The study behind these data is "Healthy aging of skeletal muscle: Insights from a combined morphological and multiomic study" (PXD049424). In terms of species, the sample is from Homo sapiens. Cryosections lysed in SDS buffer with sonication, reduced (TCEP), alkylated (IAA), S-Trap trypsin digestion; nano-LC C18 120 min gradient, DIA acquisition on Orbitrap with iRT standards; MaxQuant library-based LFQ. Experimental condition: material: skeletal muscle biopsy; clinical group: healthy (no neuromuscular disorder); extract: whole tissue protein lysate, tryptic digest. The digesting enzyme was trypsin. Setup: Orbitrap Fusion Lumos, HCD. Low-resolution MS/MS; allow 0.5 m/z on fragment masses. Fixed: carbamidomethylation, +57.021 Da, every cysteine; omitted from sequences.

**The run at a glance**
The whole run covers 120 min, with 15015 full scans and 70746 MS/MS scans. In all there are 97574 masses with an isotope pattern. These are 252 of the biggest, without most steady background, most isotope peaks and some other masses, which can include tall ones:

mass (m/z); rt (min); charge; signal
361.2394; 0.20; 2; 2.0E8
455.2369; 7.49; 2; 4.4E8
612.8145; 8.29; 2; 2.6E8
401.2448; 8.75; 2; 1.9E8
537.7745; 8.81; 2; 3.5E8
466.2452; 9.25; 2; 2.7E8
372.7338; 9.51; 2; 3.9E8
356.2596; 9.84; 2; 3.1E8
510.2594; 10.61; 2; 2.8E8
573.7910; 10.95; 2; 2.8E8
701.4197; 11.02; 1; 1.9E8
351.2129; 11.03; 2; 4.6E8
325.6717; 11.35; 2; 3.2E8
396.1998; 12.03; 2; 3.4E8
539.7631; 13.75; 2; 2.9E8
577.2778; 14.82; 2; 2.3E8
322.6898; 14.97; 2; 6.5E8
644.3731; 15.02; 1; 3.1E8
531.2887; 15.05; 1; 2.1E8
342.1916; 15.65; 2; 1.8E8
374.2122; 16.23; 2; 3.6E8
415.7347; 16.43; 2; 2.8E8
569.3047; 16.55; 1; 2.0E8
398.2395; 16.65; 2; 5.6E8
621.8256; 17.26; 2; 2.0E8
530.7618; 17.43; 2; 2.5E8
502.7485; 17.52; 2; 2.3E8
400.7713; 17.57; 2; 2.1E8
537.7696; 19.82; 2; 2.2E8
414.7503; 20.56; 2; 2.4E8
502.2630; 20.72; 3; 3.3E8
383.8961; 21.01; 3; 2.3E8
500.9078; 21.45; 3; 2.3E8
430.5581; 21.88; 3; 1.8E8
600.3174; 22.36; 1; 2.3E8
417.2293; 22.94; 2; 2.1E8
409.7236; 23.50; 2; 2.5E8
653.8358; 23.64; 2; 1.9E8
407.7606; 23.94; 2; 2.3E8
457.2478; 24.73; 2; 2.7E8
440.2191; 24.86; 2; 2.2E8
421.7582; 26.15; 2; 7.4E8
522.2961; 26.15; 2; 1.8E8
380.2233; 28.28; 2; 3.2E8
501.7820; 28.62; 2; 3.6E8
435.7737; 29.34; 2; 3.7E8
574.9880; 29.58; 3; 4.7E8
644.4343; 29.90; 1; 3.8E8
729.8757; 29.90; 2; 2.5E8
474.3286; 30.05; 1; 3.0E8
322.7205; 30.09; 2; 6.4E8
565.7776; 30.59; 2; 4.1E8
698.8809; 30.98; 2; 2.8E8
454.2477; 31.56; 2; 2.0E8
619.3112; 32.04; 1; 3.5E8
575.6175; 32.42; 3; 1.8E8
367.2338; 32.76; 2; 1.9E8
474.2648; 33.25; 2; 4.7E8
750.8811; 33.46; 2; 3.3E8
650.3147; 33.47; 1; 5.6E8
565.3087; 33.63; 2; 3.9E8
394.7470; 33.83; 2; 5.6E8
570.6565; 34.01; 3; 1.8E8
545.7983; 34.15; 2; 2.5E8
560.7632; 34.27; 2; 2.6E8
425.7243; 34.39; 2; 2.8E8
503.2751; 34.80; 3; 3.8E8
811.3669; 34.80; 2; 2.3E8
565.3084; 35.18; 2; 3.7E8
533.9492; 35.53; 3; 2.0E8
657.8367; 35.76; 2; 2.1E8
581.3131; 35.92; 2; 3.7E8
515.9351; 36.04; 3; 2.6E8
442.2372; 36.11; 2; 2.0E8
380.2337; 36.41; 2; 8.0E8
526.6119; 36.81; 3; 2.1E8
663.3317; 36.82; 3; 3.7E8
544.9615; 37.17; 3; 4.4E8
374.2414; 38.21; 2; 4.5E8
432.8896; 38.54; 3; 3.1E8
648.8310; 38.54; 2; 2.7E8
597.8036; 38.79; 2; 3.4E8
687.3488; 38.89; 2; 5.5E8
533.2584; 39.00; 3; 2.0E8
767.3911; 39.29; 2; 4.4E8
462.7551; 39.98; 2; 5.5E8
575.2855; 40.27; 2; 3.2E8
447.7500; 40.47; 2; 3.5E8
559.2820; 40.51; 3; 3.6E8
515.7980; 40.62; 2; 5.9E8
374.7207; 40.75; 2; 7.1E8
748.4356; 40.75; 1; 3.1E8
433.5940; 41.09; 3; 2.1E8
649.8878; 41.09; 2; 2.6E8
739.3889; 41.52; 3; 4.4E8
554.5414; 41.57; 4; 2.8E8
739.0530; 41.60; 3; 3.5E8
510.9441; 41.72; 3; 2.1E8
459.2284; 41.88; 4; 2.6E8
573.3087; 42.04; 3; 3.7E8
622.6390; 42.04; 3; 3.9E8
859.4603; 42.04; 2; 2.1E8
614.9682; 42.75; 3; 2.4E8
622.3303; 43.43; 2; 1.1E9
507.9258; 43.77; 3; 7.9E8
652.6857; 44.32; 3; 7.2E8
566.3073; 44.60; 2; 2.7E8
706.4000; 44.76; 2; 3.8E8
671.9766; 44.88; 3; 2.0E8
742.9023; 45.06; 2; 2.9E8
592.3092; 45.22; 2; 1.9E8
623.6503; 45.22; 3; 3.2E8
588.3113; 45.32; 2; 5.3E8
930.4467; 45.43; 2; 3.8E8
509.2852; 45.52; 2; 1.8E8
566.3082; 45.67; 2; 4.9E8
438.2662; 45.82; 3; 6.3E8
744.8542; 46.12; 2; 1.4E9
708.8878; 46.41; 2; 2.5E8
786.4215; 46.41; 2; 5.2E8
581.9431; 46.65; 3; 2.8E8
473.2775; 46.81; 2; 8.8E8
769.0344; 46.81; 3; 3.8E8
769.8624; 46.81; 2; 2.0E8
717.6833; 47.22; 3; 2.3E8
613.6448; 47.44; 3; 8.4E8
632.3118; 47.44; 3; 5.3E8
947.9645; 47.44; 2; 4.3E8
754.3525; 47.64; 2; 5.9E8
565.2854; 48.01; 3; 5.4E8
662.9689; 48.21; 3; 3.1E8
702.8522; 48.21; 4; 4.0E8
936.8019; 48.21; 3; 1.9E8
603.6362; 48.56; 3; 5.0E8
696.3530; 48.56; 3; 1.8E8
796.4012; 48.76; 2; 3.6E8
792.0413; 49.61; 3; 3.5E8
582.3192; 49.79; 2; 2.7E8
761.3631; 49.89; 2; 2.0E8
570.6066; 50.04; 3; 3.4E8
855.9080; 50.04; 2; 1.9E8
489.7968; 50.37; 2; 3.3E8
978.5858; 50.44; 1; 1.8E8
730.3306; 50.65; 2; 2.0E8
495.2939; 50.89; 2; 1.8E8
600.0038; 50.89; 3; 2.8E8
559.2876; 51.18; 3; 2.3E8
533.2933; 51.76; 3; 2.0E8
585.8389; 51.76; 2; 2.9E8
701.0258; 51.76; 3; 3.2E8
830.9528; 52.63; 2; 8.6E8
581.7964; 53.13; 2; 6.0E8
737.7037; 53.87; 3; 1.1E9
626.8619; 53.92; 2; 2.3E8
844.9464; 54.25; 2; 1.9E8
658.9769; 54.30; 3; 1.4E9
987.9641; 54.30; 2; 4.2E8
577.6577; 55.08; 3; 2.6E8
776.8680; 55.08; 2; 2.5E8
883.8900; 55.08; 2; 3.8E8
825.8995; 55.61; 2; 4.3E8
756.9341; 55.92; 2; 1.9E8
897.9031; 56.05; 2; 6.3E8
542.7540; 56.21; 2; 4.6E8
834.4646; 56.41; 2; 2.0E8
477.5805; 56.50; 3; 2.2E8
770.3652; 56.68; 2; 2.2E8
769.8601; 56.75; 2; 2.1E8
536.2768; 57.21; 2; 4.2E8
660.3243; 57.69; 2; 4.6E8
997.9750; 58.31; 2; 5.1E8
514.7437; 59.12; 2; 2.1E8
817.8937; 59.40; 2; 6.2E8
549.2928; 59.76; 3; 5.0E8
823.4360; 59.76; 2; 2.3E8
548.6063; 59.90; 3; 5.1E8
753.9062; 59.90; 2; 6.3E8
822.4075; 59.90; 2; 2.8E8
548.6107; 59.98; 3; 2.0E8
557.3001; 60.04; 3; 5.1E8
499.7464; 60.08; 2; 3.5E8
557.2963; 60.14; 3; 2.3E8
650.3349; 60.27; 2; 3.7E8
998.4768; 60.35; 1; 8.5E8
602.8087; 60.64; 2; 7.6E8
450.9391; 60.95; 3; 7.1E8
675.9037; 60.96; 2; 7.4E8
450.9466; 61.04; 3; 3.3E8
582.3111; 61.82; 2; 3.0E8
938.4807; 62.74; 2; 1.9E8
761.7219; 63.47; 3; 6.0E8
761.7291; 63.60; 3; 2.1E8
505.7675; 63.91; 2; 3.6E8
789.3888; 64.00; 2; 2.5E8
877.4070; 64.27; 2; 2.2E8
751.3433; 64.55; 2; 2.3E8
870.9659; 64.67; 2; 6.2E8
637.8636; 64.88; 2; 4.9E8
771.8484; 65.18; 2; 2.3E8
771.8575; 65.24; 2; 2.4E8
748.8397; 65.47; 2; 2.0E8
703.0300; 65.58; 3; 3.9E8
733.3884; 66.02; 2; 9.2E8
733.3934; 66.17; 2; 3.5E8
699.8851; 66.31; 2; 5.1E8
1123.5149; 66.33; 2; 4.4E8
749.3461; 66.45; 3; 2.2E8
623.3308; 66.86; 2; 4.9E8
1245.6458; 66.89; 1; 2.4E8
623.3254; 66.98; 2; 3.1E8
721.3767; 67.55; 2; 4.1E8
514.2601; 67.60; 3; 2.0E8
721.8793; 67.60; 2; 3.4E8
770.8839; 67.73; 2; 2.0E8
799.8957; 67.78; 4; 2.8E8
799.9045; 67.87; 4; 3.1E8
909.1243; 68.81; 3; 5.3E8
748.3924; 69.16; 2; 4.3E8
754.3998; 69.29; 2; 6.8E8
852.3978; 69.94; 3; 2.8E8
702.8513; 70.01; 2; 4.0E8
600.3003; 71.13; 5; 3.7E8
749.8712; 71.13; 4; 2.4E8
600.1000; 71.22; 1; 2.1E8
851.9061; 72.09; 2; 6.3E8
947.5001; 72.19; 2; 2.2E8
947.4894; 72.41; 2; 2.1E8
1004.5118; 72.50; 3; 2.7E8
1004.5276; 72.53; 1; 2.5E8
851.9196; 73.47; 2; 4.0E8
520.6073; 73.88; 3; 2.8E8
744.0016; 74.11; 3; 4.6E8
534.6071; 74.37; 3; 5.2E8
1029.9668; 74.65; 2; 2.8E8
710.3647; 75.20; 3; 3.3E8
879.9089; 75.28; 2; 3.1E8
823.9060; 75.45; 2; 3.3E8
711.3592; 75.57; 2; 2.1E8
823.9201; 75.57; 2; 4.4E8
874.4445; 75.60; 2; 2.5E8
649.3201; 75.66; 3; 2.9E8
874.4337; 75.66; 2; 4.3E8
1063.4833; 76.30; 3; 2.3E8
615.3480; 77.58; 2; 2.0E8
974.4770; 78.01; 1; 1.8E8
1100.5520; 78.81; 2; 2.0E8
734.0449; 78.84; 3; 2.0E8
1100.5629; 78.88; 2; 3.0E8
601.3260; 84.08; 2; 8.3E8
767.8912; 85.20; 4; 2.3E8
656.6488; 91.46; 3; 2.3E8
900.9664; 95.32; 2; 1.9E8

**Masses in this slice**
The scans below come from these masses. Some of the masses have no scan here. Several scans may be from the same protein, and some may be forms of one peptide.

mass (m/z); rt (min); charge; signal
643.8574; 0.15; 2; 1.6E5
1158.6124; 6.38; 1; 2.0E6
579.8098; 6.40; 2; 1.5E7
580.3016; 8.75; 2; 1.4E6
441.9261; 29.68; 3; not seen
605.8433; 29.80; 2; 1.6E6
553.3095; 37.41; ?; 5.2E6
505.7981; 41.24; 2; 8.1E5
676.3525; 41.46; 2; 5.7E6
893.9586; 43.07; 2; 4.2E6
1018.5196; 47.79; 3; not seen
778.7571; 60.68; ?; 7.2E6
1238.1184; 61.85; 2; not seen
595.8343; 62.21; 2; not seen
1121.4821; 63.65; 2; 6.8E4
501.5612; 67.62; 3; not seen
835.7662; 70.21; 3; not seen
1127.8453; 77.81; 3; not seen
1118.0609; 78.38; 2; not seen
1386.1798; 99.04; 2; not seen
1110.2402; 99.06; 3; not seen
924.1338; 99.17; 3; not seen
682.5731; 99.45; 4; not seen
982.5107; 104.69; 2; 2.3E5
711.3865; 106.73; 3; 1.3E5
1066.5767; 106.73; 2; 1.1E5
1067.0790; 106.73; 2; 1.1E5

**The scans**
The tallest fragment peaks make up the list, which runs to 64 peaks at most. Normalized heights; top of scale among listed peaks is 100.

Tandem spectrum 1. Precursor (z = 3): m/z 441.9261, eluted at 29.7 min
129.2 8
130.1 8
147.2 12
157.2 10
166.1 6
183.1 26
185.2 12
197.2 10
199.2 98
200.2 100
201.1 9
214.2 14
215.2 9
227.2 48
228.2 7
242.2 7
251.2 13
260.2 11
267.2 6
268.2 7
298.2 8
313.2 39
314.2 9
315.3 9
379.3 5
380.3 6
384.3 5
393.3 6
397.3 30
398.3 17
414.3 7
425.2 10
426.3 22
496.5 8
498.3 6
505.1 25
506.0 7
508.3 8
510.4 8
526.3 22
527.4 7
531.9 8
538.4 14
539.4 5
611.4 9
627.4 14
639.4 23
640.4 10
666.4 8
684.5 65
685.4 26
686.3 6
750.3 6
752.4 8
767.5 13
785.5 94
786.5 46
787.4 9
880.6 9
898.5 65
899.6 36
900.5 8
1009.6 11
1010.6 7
Fragment assignments: 147.2 (y1 +K), 260.2 (y2 +L), 397.3 (y3 +H), 526.3 (y4 +E), 627.4 (y5 +T), 684.5 (y6 +G), 785.5 (y7 +T), 393.3 (y7 2+), 898.5 (y8 +I), 227.2 (b2 +IL), 298.2 (b3 +A), 426.3 (b4 +Q), 129.2 (y1-H2O), 130.1 (y1-NH3), 242.2 (y2-H2O), 379.3 (y3-H2O), 380.3 (y3-NH3), 508.3 (y4-H2O), 666.4 (y6-H2O), 767.5 (y7-H2O), 384.3 (y7-H2O 2+), 880.6 (y8-H2O), 1009.6 (y9-NH3), 199.2 (a2), 527.4 (y4 iso1), 685.4 (y6 iso1), 786.5 (y7 iso1), 899.6 (y8 iso1), 1010.6 (y9-NH3 iso1)
Call: ILAQITGTEHLK
Probability correct: 99%
Other possibilities: -

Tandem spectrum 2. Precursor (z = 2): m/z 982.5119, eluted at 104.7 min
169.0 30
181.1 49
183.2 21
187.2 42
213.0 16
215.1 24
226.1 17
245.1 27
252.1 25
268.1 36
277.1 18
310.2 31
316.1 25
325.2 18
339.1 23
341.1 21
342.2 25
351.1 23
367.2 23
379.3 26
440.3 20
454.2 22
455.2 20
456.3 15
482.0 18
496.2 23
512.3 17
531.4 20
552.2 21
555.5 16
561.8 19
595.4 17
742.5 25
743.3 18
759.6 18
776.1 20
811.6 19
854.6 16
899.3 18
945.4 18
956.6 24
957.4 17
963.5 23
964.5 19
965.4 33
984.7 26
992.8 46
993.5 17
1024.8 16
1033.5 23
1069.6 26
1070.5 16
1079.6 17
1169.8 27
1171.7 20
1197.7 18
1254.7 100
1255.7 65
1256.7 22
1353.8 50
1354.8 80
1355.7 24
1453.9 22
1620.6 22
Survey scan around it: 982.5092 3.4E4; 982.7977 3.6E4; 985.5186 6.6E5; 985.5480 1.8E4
Fragment assignments: 496.2 (y4), 595.4 (y5 +V), 742.5 (y6 +F), 956.6 (y8 +VD), 1069.6 (y9 +L), 1197.7 (y10 +Q), 1254.7 (y11 +G), 1353.8 (y12 +V), 215.1 (b2 +DV), 512.3 (b5 +EPA), 187.2 (a2), 316.1 (a3), 1070.5 (y9 iso1), 1255.7 (y11 iso1)
Call: DVEPAVVGQLVDFVYTGR
Probability correct: 99%
Other possibilities: -

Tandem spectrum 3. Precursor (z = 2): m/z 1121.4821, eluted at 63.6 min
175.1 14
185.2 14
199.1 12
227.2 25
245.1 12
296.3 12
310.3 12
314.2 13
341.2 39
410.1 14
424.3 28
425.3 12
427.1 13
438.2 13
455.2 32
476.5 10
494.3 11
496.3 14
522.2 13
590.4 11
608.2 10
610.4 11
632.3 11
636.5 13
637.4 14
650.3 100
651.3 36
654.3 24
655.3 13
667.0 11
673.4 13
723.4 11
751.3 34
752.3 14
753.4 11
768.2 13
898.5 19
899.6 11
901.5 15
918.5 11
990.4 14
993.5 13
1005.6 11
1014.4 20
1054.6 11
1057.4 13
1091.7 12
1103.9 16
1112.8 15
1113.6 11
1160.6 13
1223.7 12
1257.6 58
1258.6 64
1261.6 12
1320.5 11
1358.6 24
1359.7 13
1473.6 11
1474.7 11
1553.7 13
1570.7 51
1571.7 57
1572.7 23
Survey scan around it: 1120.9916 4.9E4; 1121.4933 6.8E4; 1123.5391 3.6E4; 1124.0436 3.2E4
Fragment assignments: 310.3 (y2 +YK), 424.3 (y3 +N), 650.3 (y5 +PE), 898.5 (y7 +FT), 1160.6 (y9 +FD), 1257.6 (y10 +P), 1358.6 (y11 +T), 1570.7 (y13 +PD), 314.2 (b3 +DTP), 632.3 (y5-H2O), 1553.7 (y13-NH3), 199.1 (b2-H2O), 654.3 (b6-H2O), 751.3 (y6 or b7-H2O), 1473.6 (y12 or b13-H2O), 1112.8 (precursor-H2O 2+), 651.3 (y5 iso1), 899.6 (y7 iso1), 1359.7 (y11 iso1), 1571.7 (y13 iso1)
Call: DTPEN(+0.98)NPDTPFDFTPENYK
Probability correct: 50%
Other possibilities: DTPENN(+0.98)PDTPFDFTPENYK (prob. 25%); DTPENNPDTPFDFTPENYK isolated at M+1 (prob. 20%)

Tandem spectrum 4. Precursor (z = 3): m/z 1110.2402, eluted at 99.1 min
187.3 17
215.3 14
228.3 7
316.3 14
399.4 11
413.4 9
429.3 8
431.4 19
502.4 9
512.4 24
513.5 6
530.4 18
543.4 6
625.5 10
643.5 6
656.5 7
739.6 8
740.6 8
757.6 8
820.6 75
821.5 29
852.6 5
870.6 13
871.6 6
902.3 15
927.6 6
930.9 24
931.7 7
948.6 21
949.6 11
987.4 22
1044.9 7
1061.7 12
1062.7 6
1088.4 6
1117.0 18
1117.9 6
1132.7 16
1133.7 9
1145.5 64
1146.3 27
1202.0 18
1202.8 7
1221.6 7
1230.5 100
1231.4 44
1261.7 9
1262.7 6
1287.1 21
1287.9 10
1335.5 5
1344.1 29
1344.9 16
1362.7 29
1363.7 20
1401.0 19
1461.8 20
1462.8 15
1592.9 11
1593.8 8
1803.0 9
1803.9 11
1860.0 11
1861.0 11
Fragment assignments: 543.4 (y4), 1287.1 (y27 2+), 1044.9 (b21 2+), 1230.5 (b26 2+), 820.6 (b26 3+), 1335.5 (b29 2+ +PGG)
Call: DGGAEAPRESRPAEVPAEGLVNGAGAPGGGGVRLR isolated at M+2
Probability correct: 50%
Other possibilities: anything else (prob. 50%)

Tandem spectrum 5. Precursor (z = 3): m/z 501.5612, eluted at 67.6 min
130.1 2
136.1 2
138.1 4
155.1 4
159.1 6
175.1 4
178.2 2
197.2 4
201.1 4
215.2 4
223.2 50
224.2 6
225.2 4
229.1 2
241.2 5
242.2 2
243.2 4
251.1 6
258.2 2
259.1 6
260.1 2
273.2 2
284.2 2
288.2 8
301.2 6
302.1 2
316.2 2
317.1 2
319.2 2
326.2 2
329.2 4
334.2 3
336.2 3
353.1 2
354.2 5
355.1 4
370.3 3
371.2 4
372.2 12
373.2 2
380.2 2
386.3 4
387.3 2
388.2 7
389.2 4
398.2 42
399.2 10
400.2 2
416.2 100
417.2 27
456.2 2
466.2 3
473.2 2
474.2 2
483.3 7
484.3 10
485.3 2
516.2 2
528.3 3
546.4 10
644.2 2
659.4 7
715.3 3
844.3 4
Fragment assignments: 416.2 (y4), 201.1 (b2 +EA), 258.2 (b3 +G), 329.2 (b4 +A), 398.2 (y4-H2O), 399.2 (y4-H2O iso1), 417.2 (y4 iso1)
Call: EAGAAETGGSAGAGDPGK
Probability correct: 98%
Other possibilities: -

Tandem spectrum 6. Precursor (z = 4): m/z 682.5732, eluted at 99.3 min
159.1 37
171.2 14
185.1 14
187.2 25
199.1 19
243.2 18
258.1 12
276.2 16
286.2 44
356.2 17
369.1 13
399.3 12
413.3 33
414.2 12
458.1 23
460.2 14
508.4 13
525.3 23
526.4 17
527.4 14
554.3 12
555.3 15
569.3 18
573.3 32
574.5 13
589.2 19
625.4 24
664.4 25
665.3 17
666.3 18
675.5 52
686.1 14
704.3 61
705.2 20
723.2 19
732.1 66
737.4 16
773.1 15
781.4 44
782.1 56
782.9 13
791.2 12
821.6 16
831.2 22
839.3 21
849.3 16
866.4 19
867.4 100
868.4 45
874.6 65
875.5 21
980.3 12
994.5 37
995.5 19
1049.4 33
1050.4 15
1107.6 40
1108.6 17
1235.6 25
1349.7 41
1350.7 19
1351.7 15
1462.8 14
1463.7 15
Fragment assignments: -
Call: unidentified

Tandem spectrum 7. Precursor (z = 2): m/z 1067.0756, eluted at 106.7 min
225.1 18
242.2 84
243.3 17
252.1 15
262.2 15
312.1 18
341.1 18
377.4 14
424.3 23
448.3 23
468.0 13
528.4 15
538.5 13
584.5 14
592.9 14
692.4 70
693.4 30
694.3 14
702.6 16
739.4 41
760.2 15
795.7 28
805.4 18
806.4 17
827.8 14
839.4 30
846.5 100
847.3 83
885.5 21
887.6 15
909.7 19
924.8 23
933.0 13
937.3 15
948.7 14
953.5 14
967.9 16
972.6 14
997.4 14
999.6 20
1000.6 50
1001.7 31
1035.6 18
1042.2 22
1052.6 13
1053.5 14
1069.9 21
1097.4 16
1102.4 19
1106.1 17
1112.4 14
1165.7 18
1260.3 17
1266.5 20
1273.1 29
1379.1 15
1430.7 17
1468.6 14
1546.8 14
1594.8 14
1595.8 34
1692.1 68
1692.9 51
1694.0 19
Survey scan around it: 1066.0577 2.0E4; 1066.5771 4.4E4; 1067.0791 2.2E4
Fragment assignments: -
Call: unknown

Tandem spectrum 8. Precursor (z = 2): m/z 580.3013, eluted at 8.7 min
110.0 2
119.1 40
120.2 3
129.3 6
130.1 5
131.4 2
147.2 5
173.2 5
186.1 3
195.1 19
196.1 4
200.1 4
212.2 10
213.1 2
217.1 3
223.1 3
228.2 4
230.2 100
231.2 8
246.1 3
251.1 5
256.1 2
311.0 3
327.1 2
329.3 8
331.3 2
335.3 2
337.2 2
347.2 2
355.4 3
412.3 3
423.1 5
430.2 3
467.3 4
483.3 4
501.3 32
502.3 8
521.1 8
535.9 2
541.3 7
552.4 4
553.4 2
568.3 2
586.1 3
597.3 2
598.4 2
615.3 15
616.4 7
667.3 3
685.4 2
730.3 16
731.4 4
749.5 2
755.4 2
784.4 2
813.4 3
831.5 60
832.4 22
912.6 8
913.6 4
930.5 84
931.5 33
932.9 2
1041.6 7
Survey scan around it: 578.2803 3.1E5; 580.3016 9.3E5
Fragment assignments: 147.2 (y1 +K), 246.1 (y2 +V), 347.2 (y3 +T), 501.3 (y5 +PG), 615.3 (y6 +N), 730.3 (y7 +N(+0.98)), 831.5 (y8 +T), 930.5 (y9 +V), 230.2 (b2 +TQ), 430.2 (b4 +VT), 228.2 (y2-H2O), 483.3 (y5-H2O), 597.3 (y6-H2O), 598.4 (y6-NH3), 912.6 (y9-H2O), 1041.6 (y10-NH3), 212.2 (b2-H2O), 412.3 (b4-H2O), 502.3 (y5 iso1), 616.4 (y6 iso1), 731.4 (y7 iso1), 832.4 (y8 iso1), 913.6 (y9-H2O iso1), 931.5 (y9 iso1)
Call: TQVTN(+0.98)NPGTVK
Probability correct: 90%
Other possibilities: TQVTNN(+0.98)PGTVK (prob. 10%)

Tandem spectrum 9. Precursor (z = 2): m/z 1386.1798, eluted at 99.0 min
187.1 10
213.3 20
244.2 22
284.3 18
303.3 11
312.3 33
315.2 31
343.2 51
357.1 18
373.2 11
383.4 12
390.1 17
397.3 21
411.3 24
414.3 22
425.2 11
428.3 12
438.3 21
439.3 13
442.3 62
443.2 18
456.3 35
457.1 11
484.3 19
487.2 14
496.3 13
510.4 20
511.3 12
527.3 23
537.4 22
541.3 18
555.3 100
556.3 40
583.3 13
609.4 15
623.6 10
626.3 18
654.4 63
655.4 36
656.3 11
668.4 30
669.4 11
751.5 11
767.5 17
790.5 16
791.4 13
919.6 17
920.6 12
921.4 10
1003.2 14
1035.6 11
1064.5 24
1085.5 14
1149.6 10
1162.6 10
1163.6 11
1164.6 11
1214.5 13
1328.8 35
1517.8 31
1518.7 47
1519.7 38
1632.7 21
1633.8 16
Fragment assignments: 303.3 (y3 +GVK), 790.5 (y7), 919.6 (y8 +E), 1163.6 (y10 +Q(+0.98)D), 1518.7 (y13 +PEE), 1632.7 (y14 +N), 1003.2 (y17 2+ +PFQ), 244.2 (b3 +AGD), 343.2 (b4 +V), 442.3 (b5 +V), 555.3 (b6 +L), 654.4 (b7 +V), 767.5 (b8 +I), 537.4 (b6-H2O), 315.2 (a4), 414.3 (a5), 527.3 (a6), 443.2 (b5 iso1), 556.3 (b6 iso1), 920.6 (y8 iso1), 1519.7 (y13 iso1), 1633.8 (y14 iso1)
Call: AGDVVLVIPFQNPEEQ(+0.98)DEGWLMGVK
Probability correct: 30%
Other possibilities: AGDVVLVIPFQN(+0.98)PEEQDEGWLMGVK (prob. 15%); anything else (prob. 55%)

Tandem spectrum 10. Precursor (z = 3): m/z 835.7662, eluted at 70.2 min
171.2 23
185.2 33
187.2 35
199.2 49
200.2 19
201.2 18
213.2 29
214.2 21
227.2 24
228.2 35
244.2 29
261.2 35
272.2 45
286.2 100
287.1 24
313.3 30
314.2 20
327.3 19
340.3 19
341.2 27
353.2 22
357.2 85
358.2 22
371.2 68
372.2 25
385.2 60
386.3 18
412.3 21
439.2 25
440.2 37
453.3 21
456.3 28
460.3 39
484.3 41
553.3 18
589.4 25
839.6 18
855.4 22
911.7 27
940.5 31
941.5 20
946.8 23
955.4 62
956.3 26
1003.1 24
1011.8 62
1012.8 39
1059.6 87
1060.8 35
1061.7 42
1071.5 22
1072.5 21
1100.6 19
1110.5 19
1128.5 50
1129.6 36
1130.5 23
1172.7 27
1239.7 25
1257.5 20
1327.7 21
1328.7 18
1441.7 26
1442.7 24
Fragment assignments: 261.2 (y2 +NK), 460.3 (y4 +AQ), 589.4 (y5 +E), 839.6 (y7 +HL), 940.5 (y8 +T), 1071.5 (y9 +M), 1128.5 (y10 +G), 1327.7 (y12 +AQ), 1441.7 (y13 +N), 911.7 (y17 2+), 955.4 (y18 2+ +S), 1011.8 (y19 2+ +L), 171.2 (b2 +IG), 286.2 (b3 +D), 385.2 (b4 +V), 484.3 (b5 +V), 244.2 (y2-NH3), 371.2 (y3-H2O), 1239.7 (y11-NH3), 357.2 (a4), 456.3 (a5), 386.3 (b4 iso1), 941.5 (y8 iso1), 1129.6 (y10 iso1), 1328.7 (y12 iso1), 1442.7 (y13 iso1)
Call: IGDVVLSID(-18.01)GINAQGMTHLEAQNK
Probability correct: 70%
Other possibilities: IGDVVLS(-18.01)IDGINAQGMTHLEAQNK (prob. 15%); anything else (prob. 15%)

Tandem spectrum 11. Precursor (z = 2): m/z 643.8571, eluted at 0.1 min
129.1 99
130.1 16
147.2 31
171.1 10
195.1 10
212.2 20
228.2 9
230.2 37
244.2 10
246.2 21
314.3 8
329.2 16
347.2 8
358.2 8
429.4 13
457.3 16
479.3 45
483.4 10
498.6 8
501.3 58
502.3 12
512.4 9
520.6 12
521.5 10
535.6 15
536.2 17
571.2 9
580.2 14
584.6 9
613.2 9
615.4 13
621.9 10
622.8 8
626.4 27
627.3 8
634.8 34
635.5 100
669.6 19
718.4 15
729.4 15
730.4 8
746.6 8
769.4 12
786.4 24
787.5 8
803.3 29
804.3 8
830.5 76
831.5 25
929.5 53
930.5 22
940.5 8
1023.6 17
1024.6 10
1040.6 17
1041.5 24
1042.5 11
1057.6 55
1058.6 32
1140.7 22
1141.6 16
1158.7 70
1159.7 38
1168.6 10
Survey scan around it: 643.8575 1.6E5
Relative to scan 8, this peptide measures about 127.11 Da heavier. Recurring here: scan 8's y1, y2, y3, y5 and y6. Moved by the same mass: that scan's y9 to 1057.6 (y10 here).
Fragment assignments: 147.2 (y1 +K), 246.2 (y2 +V), 347.2 (y3 +T), 501.3 (y5 +PG), 615.4 (y6 +N), 729.4 (y7 +N), 830.5 (y8 +T), 929.5 (y9 +V), 1057.6 (y10 +Q), 1158.7 (y11 +T), 230.2 (b2 +KT), 358.2 (b3 +Q), 457.3 (b4 +V), 786.4 (b7 +TNN), 940.5 (b9 +PG), 1041.5 (b10 +T), 1140.7 (b11 +V), 129.1 (y1-H2O), 228.2 (y2-H2O), 329.2 (y3-H2O), 483.4 (y5-H2O), 1040.6 (y10-NH3), 212.2 (b2-H2O), 769.4 (b7-NH3), 1023.6 (b10-H2O), 429.4 (a4), 634.8 (precursor-H2O 2+), 502.3 (y5 iso1), 730.4 (y7 iso1), 787.5 (b7 iso1), 831.5 (y8 iso1), 930.5 (y9 iso1), 1042.5 (b10 iso1), 1058.6 (y10 iso1), 1159.7 (y11 iso1)
Call: KTQVTNNPGTVK
Probability correct: 99%
Other possibilities: -

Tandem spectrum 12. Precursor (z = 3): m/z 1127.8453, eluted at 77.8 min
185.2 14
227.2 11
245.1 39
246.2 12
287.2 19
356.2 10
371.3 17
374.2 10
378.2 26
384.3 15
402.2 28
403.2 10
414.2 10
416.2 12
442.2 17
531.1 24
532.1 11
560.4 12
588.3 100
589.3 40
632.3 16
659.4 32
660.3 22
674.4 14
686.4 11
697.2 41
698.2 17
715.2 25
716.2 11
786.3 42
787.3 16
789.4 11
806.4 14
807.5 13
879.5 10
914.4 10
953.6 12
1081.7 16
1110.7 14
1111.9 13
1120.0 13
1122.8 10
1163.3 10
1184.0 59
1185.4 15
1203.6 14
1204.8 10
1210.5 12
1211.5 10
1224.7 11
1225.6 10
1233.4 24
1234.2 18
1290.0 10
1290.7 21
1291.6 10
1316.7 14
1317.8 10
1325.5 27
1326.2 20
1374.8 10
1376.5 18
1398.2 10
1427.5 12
Fragment assignments: -
Call: no confident match

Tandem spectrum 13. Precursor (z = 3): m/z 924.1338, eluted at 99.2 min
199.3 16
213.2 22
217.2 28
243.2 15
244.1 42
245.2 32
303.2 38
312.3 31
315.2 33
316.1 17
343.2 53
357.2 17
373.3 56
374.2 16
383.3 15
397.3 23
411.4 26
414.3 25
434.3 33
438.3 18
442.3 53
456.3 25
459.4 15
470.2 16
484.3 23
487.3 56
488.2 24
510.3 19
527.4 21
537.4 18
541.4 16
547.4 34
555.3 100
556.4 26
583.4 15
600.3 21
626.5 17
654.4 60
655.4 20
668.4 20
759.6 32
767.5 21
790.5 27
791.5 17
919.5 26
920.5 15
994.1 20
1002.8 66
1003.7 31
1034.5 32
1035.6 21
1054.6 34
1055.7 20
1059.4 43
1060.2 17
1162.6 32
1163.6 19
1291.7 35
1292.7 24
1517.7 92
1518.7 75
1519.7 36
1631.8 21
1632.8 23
Fragment assignments: 303.2 (y3 +GVK), 434.3 (y4 +M), 547.4 (y5 +L), 790.5 (y7 +GW), 919.5 (y8 +E), 1034.5 (y9 +D), 1162.6 (y10 +Q), 1291.7 (y11 +E), 1517.7 (y13 +PE), 759.6 (y13 2+), 1631.8 (y14 +N), 1002.8 (y17 2+ +PFQ), 1059.4 (y18 2+ +I), 244.1 (b3 +AGD), 343.2 (b4 +V), 442.3 (b5 +V), 555.3 (b6 +L), 654.4 (b7 +V), 767.5 (b8 +I), 537.4 (b6-H2O), 315.2 (a4), 414.3 (a5), 527.4 (a6), 556.4 (b6 iso1), 655.4 (b7 iso1), 791.5 (y7 iso1), 920.5 (y8 iso1), 1035.6 (y9 iso1), 1163.6 (y10 iso1), 1292.7 (y11 iso1), 1518.7 (y13 iso1), 1632.8 (y14 iso1)
Call: AGDVVLVIPFQNPEEQDEGWLMGVK
Probability correct: 99%
Other possibilities: -

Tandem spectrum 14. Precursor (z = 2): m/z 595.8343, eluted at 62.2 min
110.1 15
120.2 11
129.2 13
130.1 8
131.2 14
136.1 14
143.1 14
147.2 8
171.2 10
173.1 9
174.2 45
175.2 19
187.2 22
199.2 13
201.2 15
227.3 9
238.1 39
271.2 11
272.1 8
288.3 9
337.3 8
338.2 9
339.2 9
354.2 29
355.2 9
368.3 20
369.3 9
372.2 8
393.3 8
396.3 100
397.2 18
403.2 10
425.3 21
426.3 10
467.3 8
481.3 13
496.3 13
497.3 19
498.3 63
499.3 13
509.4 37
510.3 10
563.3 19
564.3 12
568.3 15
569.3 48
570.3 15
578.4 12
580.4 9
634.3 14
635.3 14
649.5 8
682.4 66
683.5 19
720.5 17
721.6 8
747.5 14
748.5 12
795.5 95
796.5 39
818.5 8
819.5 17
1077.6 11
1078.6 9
Fragment assignments: 175.2 (y1 +R), 569.3 (y5), 682.4 (y6 +L), 795.5 (y7 +L), 396.3 (b3 +M(+15.99)FT), 509.4 (b4 +L), 368.3 (a3), 481.3 (a4), 397.2 (b3 iso1), 510.3 (b4 iso1), 570.3 (y5 iso1), 683.5 (y6 iso1), 796.5 (y7 iso1)
Call: M(+15.99)FTLLLPSPR
Probability correct: 95%
Other possibilities: -

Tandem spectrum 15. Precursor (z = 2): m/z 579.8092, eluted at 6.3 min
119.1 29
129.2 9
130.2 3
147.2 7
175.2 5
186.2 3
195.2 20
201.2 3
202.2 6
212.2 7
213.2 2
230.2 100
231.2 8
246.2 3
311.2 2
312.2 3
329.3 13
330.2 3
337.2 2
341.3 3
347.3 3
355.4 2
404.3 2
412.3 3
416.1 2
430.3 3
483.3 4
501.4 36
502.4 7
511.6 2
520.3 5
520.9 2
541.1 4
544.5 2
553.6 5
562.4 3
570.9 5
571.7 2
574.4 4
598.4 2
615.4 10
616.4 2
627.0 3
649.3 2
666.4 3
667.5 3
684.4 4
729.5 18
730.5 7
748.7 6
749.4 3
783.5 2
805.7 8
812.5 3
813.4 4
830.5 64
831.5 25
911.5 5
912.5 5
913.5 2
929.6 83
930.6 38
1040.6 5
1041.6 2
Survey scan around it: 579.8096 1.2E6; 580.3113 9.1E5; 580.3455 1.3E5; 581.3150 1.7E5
Against scan 8, this peptide measures about 0.98 Da lighter. Shared peaks include that scan's b2, b4, y1, y2, y3, y5 and y6.
Fragment assignments: 147.2 (y1 +K), 246.2 (y2 +V), 347.3 (y3 +T), 404.3 (y4 +G), 501.4 (y5 +P), 615.4 (y6 +N), 729.5 (y7 +N), 830.5 (y8 +T), 929.6 (y9 +V), 230.2 (b2 +TQ), 329.3 (b3 +V), 430.3 (b4 +T), 913.5 (b9), 129.2 (y1-H2O), 483.3 (y5-H2O), 598.4 (y6-NH3), 911.5 (y9-H2O), 912.5 (y9-NH3), 1040.6 (y10-NH3), 212.2 (b2-H2O), 311.2 (b3-H2O), 312.2 (b3-NH3), 412.3 (b4-H2O), 202.2 (a2), 570.9 (precursor-H2O 2+), 502.4 (y5 iso1), 616.4 (y6 iso1), 730.5 (y7 iso1), 831.5 (y8 iso1), 930.6 (y9 iso1), 1041.6 (y10-NH3 iso1)
Call: TQVTNNPGTVK
Probability correct: 99%
Other possibilities: -

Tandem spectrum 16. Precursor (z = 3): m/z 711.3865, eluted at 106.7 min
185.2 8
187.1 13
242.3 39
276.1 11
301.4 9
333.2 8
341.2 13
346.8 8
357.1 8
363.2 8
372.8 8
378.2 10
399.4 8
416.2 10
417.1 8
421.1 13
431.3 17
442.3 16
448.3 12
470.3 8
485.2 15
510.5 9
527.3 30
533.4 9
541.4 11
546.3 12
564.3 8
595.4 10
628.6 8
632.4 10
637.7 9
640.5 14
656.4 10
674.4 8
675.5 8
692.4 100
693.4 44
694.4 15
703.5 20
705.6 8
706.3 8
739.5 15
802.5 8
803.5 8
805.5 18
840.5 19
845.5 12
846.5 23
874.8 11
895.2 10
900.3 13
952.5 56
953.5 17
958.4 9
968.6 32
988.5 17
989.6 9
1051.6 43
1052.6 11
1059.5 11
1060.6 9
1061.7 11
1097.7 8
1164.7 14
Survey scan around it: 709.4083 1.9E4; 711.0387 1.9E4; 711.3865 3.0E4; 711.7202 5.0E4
Fragment assignments: 448.3 (y4), 595.4 (y5 +F), 692.4 (y6 +P), 346.8 (y6 2+), 805.5 (y7 +L), 952.5 (y8 +F), 1051.6 (y9 +V), 1164.7 (y10 +L), 242.3 (b2 +IQ), 341.2 (b3 +V), 442.3 (b4 +T), 840.5 (b8), 968.6 (b9 +Q), 541.4 (b10 2+ +L), 431.3 (y4-NH3), 674.4 (y6-H2O), 705.6 (precursor-H2O 3+), 953.5 (y8 iso1), 1052.6 (y9 iso1)
Call: IQVTPPGFQLVFLPFADDK
Probability correct: 99%
Other possibilities: -

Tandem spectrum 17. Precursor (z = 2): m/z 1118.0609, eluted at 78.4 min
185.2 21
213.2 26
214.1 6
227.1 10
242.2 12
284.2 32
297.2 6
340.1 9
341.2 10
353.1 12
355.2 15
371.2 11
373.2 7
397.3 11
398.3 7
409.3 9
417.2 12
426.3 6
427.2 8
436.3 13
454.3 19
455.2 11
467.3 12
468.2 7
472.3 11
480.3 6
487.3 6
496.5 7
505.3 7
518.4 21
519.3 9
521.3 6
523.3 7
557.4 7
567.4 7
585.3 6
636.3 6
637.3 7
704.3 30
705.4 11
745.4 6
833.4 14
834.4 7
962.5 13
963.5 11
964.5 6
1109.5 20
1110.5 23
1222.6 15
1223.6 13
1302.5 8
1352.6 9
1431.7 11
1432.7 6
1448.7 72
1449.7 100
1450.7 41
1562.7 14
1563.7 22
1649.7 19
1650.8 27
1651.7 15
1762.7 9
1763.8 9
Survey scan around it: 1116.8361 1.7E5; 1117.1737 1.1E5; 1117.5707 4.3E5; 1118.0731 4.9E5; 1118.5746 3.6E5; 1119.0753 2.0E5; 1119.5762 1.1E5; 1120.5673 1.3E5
Fragment assignments: 417.2 (y4), 518.4 (y5 +T), 704.3 (y6 +W), 833.4 (y7 +E), 962.5 (y8 +E), 1222.6 (y10 +LF), 1448.7 (y12 +PE), 1563.7 (y13 +N(+0.98)), 1650.8 (y14 +S), 213.2 (b2 +IV), 284.2 (b3 +A), 371.2 (b4 +S), 472.3 (b5 +T), 585.3 (b6 +L), 1431.7 (y12-NH3), 353.1 (b4-H2O), 454.3 (b5-H2O), 567.4 (b6-H2O), 185.2 (a2), 557.4 (a6), 519.3 (y5 iso1), 705.4 (y6 iso1), 834.4 (y7 iso1), 1223.6 (y10 iso1), 1432.7 (y12-NH3 iso1), 1651.7 (y14 iso1)
Call: IVASTLSN(+0.98)PELFEEWTGNVK
Probability correct: 50%
Other possibilities: anything else (prob. 50%)

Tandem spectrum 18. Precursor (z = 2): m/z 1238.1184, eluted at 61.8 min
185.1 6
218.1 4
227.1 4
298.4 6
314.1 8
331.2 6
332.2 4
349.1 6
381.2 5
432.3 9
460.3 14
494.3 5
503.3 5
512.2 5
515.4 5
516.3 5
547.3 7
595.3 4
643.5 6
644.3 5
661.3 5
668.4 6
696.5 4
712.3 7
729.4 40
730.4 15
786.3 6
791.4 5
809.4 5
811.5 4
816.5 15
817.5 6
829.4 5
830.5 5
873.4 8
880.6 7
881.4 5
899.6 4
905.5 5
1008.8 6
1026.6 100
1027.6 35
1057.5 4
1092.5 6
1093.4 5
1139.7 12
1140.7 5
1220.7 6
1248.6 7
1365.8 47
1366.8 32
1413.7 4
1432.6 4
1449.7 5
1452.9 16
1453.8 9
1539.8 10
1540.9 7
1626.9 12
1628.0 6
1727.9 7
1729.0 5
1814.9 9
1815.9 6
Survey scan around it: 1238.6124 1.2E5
Fragment assignments: 218.1 (y2 +AK), 331.2 (y3 +L), 432.3 (y4 +T), 503.3 (y5 +A), 729.4 (y7 +PE), 816.5 (y8 +S), 1026.6 (y10 +PL), 1139.7 (y11 +I), 1365.8 (y13 +PE), 1452.9 (y14 +S), 1539.8 (y15 +S), 1626.9 (y16 +S), 1727.9 (y17 +T), 1814.9 (y18 +S), 661.3 (b6), 1449.7 (b14), 314.1 (y3-NH3), 185.1 (b2-NH3), 515.4 (b5-H2O), 516.3 (b5-NH3), 1092.5 (b11-H2O), 1432.6 (b14-NH3), 817.5 (y8 iso1), 1027.6 (y10 iso1), 1140.7 (y11 iso1), 1366.8 (y13 iso1), 1453.8 (y14 iso1), 1540.9 (y15 iso1), 1628.0 (y16 iso1)
Call: NSPSFQSTSSSPEIPLSPEATLAK
Probability correct: 99%
Other possibilities: -

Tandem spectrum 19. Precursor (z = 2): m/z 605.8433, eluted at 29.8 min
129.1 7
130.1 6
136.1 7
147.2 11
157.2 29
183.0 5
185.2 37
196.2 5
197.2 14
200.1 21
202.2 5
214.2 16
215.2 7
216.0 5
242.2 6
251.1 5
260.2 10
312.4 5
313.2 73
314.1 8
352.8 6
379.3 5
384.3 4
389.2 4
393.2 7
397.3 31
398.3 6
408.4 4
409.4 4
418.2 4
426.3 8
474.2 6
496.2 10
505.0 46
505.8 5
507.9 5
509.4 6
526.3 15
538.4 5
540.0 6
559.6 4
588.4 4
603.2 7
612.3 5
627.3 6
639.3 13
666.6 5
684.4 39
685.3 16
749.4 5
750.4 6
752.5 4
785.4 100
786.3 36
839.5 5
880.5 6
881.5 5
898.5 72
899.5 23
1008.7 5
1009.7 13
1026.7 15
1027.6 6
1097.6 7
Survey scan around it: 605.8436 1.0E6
Relative to scan 1, the neutral mass is about 113.08 Da lighter. Recurring here: that scan's y2, y3, y4, y5, y6, y7, y7 2+ and y8. Shifted by that mass: that scan's b3 to 185.2 (b2 here), b4 to 313.2 (b3 here).
Fragment assignments: 147.2 (y1 +K), 260.2 (y2 +L), 397.3 (y3 +H), 526.3 (y4 +E), 627.3 (y5 +T), 684.4 (y6 +G), 785.4 (y7 +T), 393.2 (y7 2+), 898.5 (y8 +I), 1026.7 (y9 +Q), 1097.6 (y10 +A), 185.2 (b2 +LA), 313.2 (b3 +Q), 426.3 (b4 +I), 129.1 (y1-H2O), 242.2 (y2-H2O), 379.3 (y3-H2O), 880.5 (y8-H2O), 1008.7 (y9-H2O), 408.4 (b4-H2O), 409.4 (b4-NH3), 157.2 (a2), 685.3 (y6 iso1), 786.3 (y7 iso1), 899.5 (y8 iso1), 1027.6 (y9 iso1)
Call: LAQITGTEHLK
Probability correct: 99%
Other possibilities: -

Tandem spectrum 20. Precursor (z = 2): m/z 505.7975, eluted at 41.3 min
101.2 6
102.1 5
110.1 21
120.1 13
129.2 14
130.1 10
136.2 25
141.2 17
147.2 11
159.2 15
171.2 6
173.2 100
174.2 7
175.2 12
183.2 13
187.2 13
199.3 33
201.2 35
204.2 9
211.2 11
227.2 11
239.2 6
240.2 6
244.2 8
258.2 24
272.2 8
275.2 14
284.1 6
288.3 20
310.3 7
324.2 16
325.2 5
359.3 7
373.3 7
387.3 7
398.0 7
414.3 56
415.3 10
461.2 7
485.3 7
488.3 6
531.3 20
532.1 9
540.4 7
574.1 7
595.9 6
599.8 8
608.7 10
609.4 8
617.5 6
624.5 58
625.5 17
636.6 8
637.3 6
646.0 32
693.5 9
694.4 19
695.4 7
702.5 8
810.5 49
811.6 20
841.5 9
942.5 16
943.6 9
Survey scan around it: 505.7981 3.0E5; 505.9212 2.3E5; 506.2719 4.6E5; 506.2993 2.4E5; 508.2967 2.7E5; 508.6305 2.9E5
Fragment assignments: 147.2 (y1 +K), 204.2 (y2 +G), 414.3 (y4 +PI), 624.5 (y6 +PL), 810.5 (y8 +GE), 201.2 (b2 +SL), 258.2 (b3 +G), 387.3 (b4 +E), 694.4 (b7 +PLP), 129.2 (y1-H2O), 187.2 (y2-NH3), 183.2 (b2-H2O), 240.2 (b3-H2O), 173.2 (a2), 359.3 (a4), 415.3 (y4 iso1), 625.5 (y6 iso1), 695.4 (b7 iso1), 811.6 (y8 iso1)
Call: SLGEPLPIGK
Probability correct: 99%
Other possibilities: -

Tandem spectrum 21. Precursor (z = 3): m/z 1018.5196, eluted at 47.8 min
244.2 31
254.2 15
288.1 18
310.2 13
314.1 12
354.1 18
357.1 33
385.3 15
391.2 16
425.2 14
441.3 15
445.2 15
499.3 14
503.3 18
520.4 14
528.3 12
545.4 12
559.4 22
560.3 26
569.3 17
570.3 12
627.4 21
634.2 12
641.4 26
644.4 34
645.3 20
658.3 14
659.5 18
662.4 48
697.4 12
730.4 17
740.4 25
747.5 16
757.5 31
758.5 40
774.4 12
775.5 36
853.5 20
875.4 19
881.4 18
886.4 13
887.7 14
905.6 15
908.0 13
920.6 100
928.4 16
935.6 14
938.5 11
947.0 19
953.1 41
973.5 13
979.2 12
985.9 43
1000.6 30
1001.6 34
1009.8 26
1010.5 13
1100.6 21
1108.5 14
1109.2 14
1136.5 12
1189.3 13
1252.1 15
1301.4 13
Fragment assignments: -
Call: no confident match

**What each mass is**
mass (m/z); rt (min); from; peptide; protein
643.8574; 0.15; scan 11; KTQVTNNPGTVK; PDLIM5
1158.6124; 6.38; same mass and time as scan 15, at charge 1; TQVTNNPGTVK; PDLIM5
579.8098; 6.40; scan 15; TQVTNNPGTVK; PDLIM5
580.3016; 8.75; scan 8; TQVTN(+0.98)NPGTVK (site uncertain); PDLIM5
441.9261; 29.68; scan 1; ILAQITGTEHLK; PDLIM5 (or a close relative)
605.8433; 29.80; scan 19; LAQITGTEHLK; PDLIM5 (or a close relative)
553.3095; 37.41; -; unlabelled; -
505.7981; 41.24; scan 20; SLGEPLPIGK; NACA
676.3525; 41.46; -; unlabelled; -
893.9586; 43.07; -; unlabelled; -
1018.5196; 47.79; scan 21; unlabelled; -
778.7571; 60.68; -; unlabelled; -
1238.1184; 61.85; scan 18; NSPSFQSTSSSPEIPLSPEATLAK; NACA
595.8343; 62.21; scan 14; M(+15.99)FTLLLPSPR; NPAP1
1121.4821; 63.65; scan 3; DTPEN(+0.98)NPDTPFDFTPENYK (modification uncertain); NDUFV2
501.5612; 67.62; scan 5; EAGAAETGGSAGAGDPGK; TACC2
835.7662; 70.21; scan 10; IGDVVLSID(-18.01)GINAQGMTHLEAQNK (site uncertain); PDLIM5 (or a close relative)
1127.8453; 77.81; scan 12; unlabelled; -
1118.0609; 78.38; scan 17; IVASTLSN(+0.98)PELFEEWTGNVK (uncertain); GOT1, if the peptide is right
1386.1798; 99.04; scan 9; AGDVVLVIPFQNPEEQ(+0.98)DEGWLMGVK (only a guess); BIN1, if the peptide is right
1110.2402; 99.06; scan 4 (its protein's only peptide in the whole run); DGGAEAPRESRPAEVPAEGLVNGAGAPGGGGVRLR isolated at M+2 (only a guess); EHBP1L1, if the peptide is right (rests on one peptide)
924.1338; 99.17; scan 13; AGDVVLVIPFQNPEEQDEGWLMGVK; BIN1
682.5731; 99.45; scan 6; unlabelled; -
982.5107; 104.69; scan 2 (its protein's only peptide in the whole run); DVEPAVVGQLVDFVYTGR; KLHL30 (rests on one peptide)
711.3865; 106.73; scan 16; IQVTPPGFQLVFLPFADDK; XRCC6
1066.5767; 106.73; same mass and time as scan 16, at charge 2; IQVTPPGFQLVFLPFADDK; XRCC6
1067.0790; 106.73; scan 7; unlabelled; -

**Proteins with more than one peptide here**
- Scans 1, 8, 10, 11, 15 and 19: 5 peptides of Isoform 3 of PDZ and LIM domain protein 5 (PDLIM5, Q96HC4-3). These scans cover residues 46-69, 98-109 and 162-173 of its 214 residues. 3 of the peptides could also come from a close relative.
- Scans 18 and 20: 2 peptides of Nascent polypeptide-associated complex subunit alpha, muscle-specific form (NACA, E9PAV3). These scans cover residues 569-592 and 594-603 of its 2078 residues.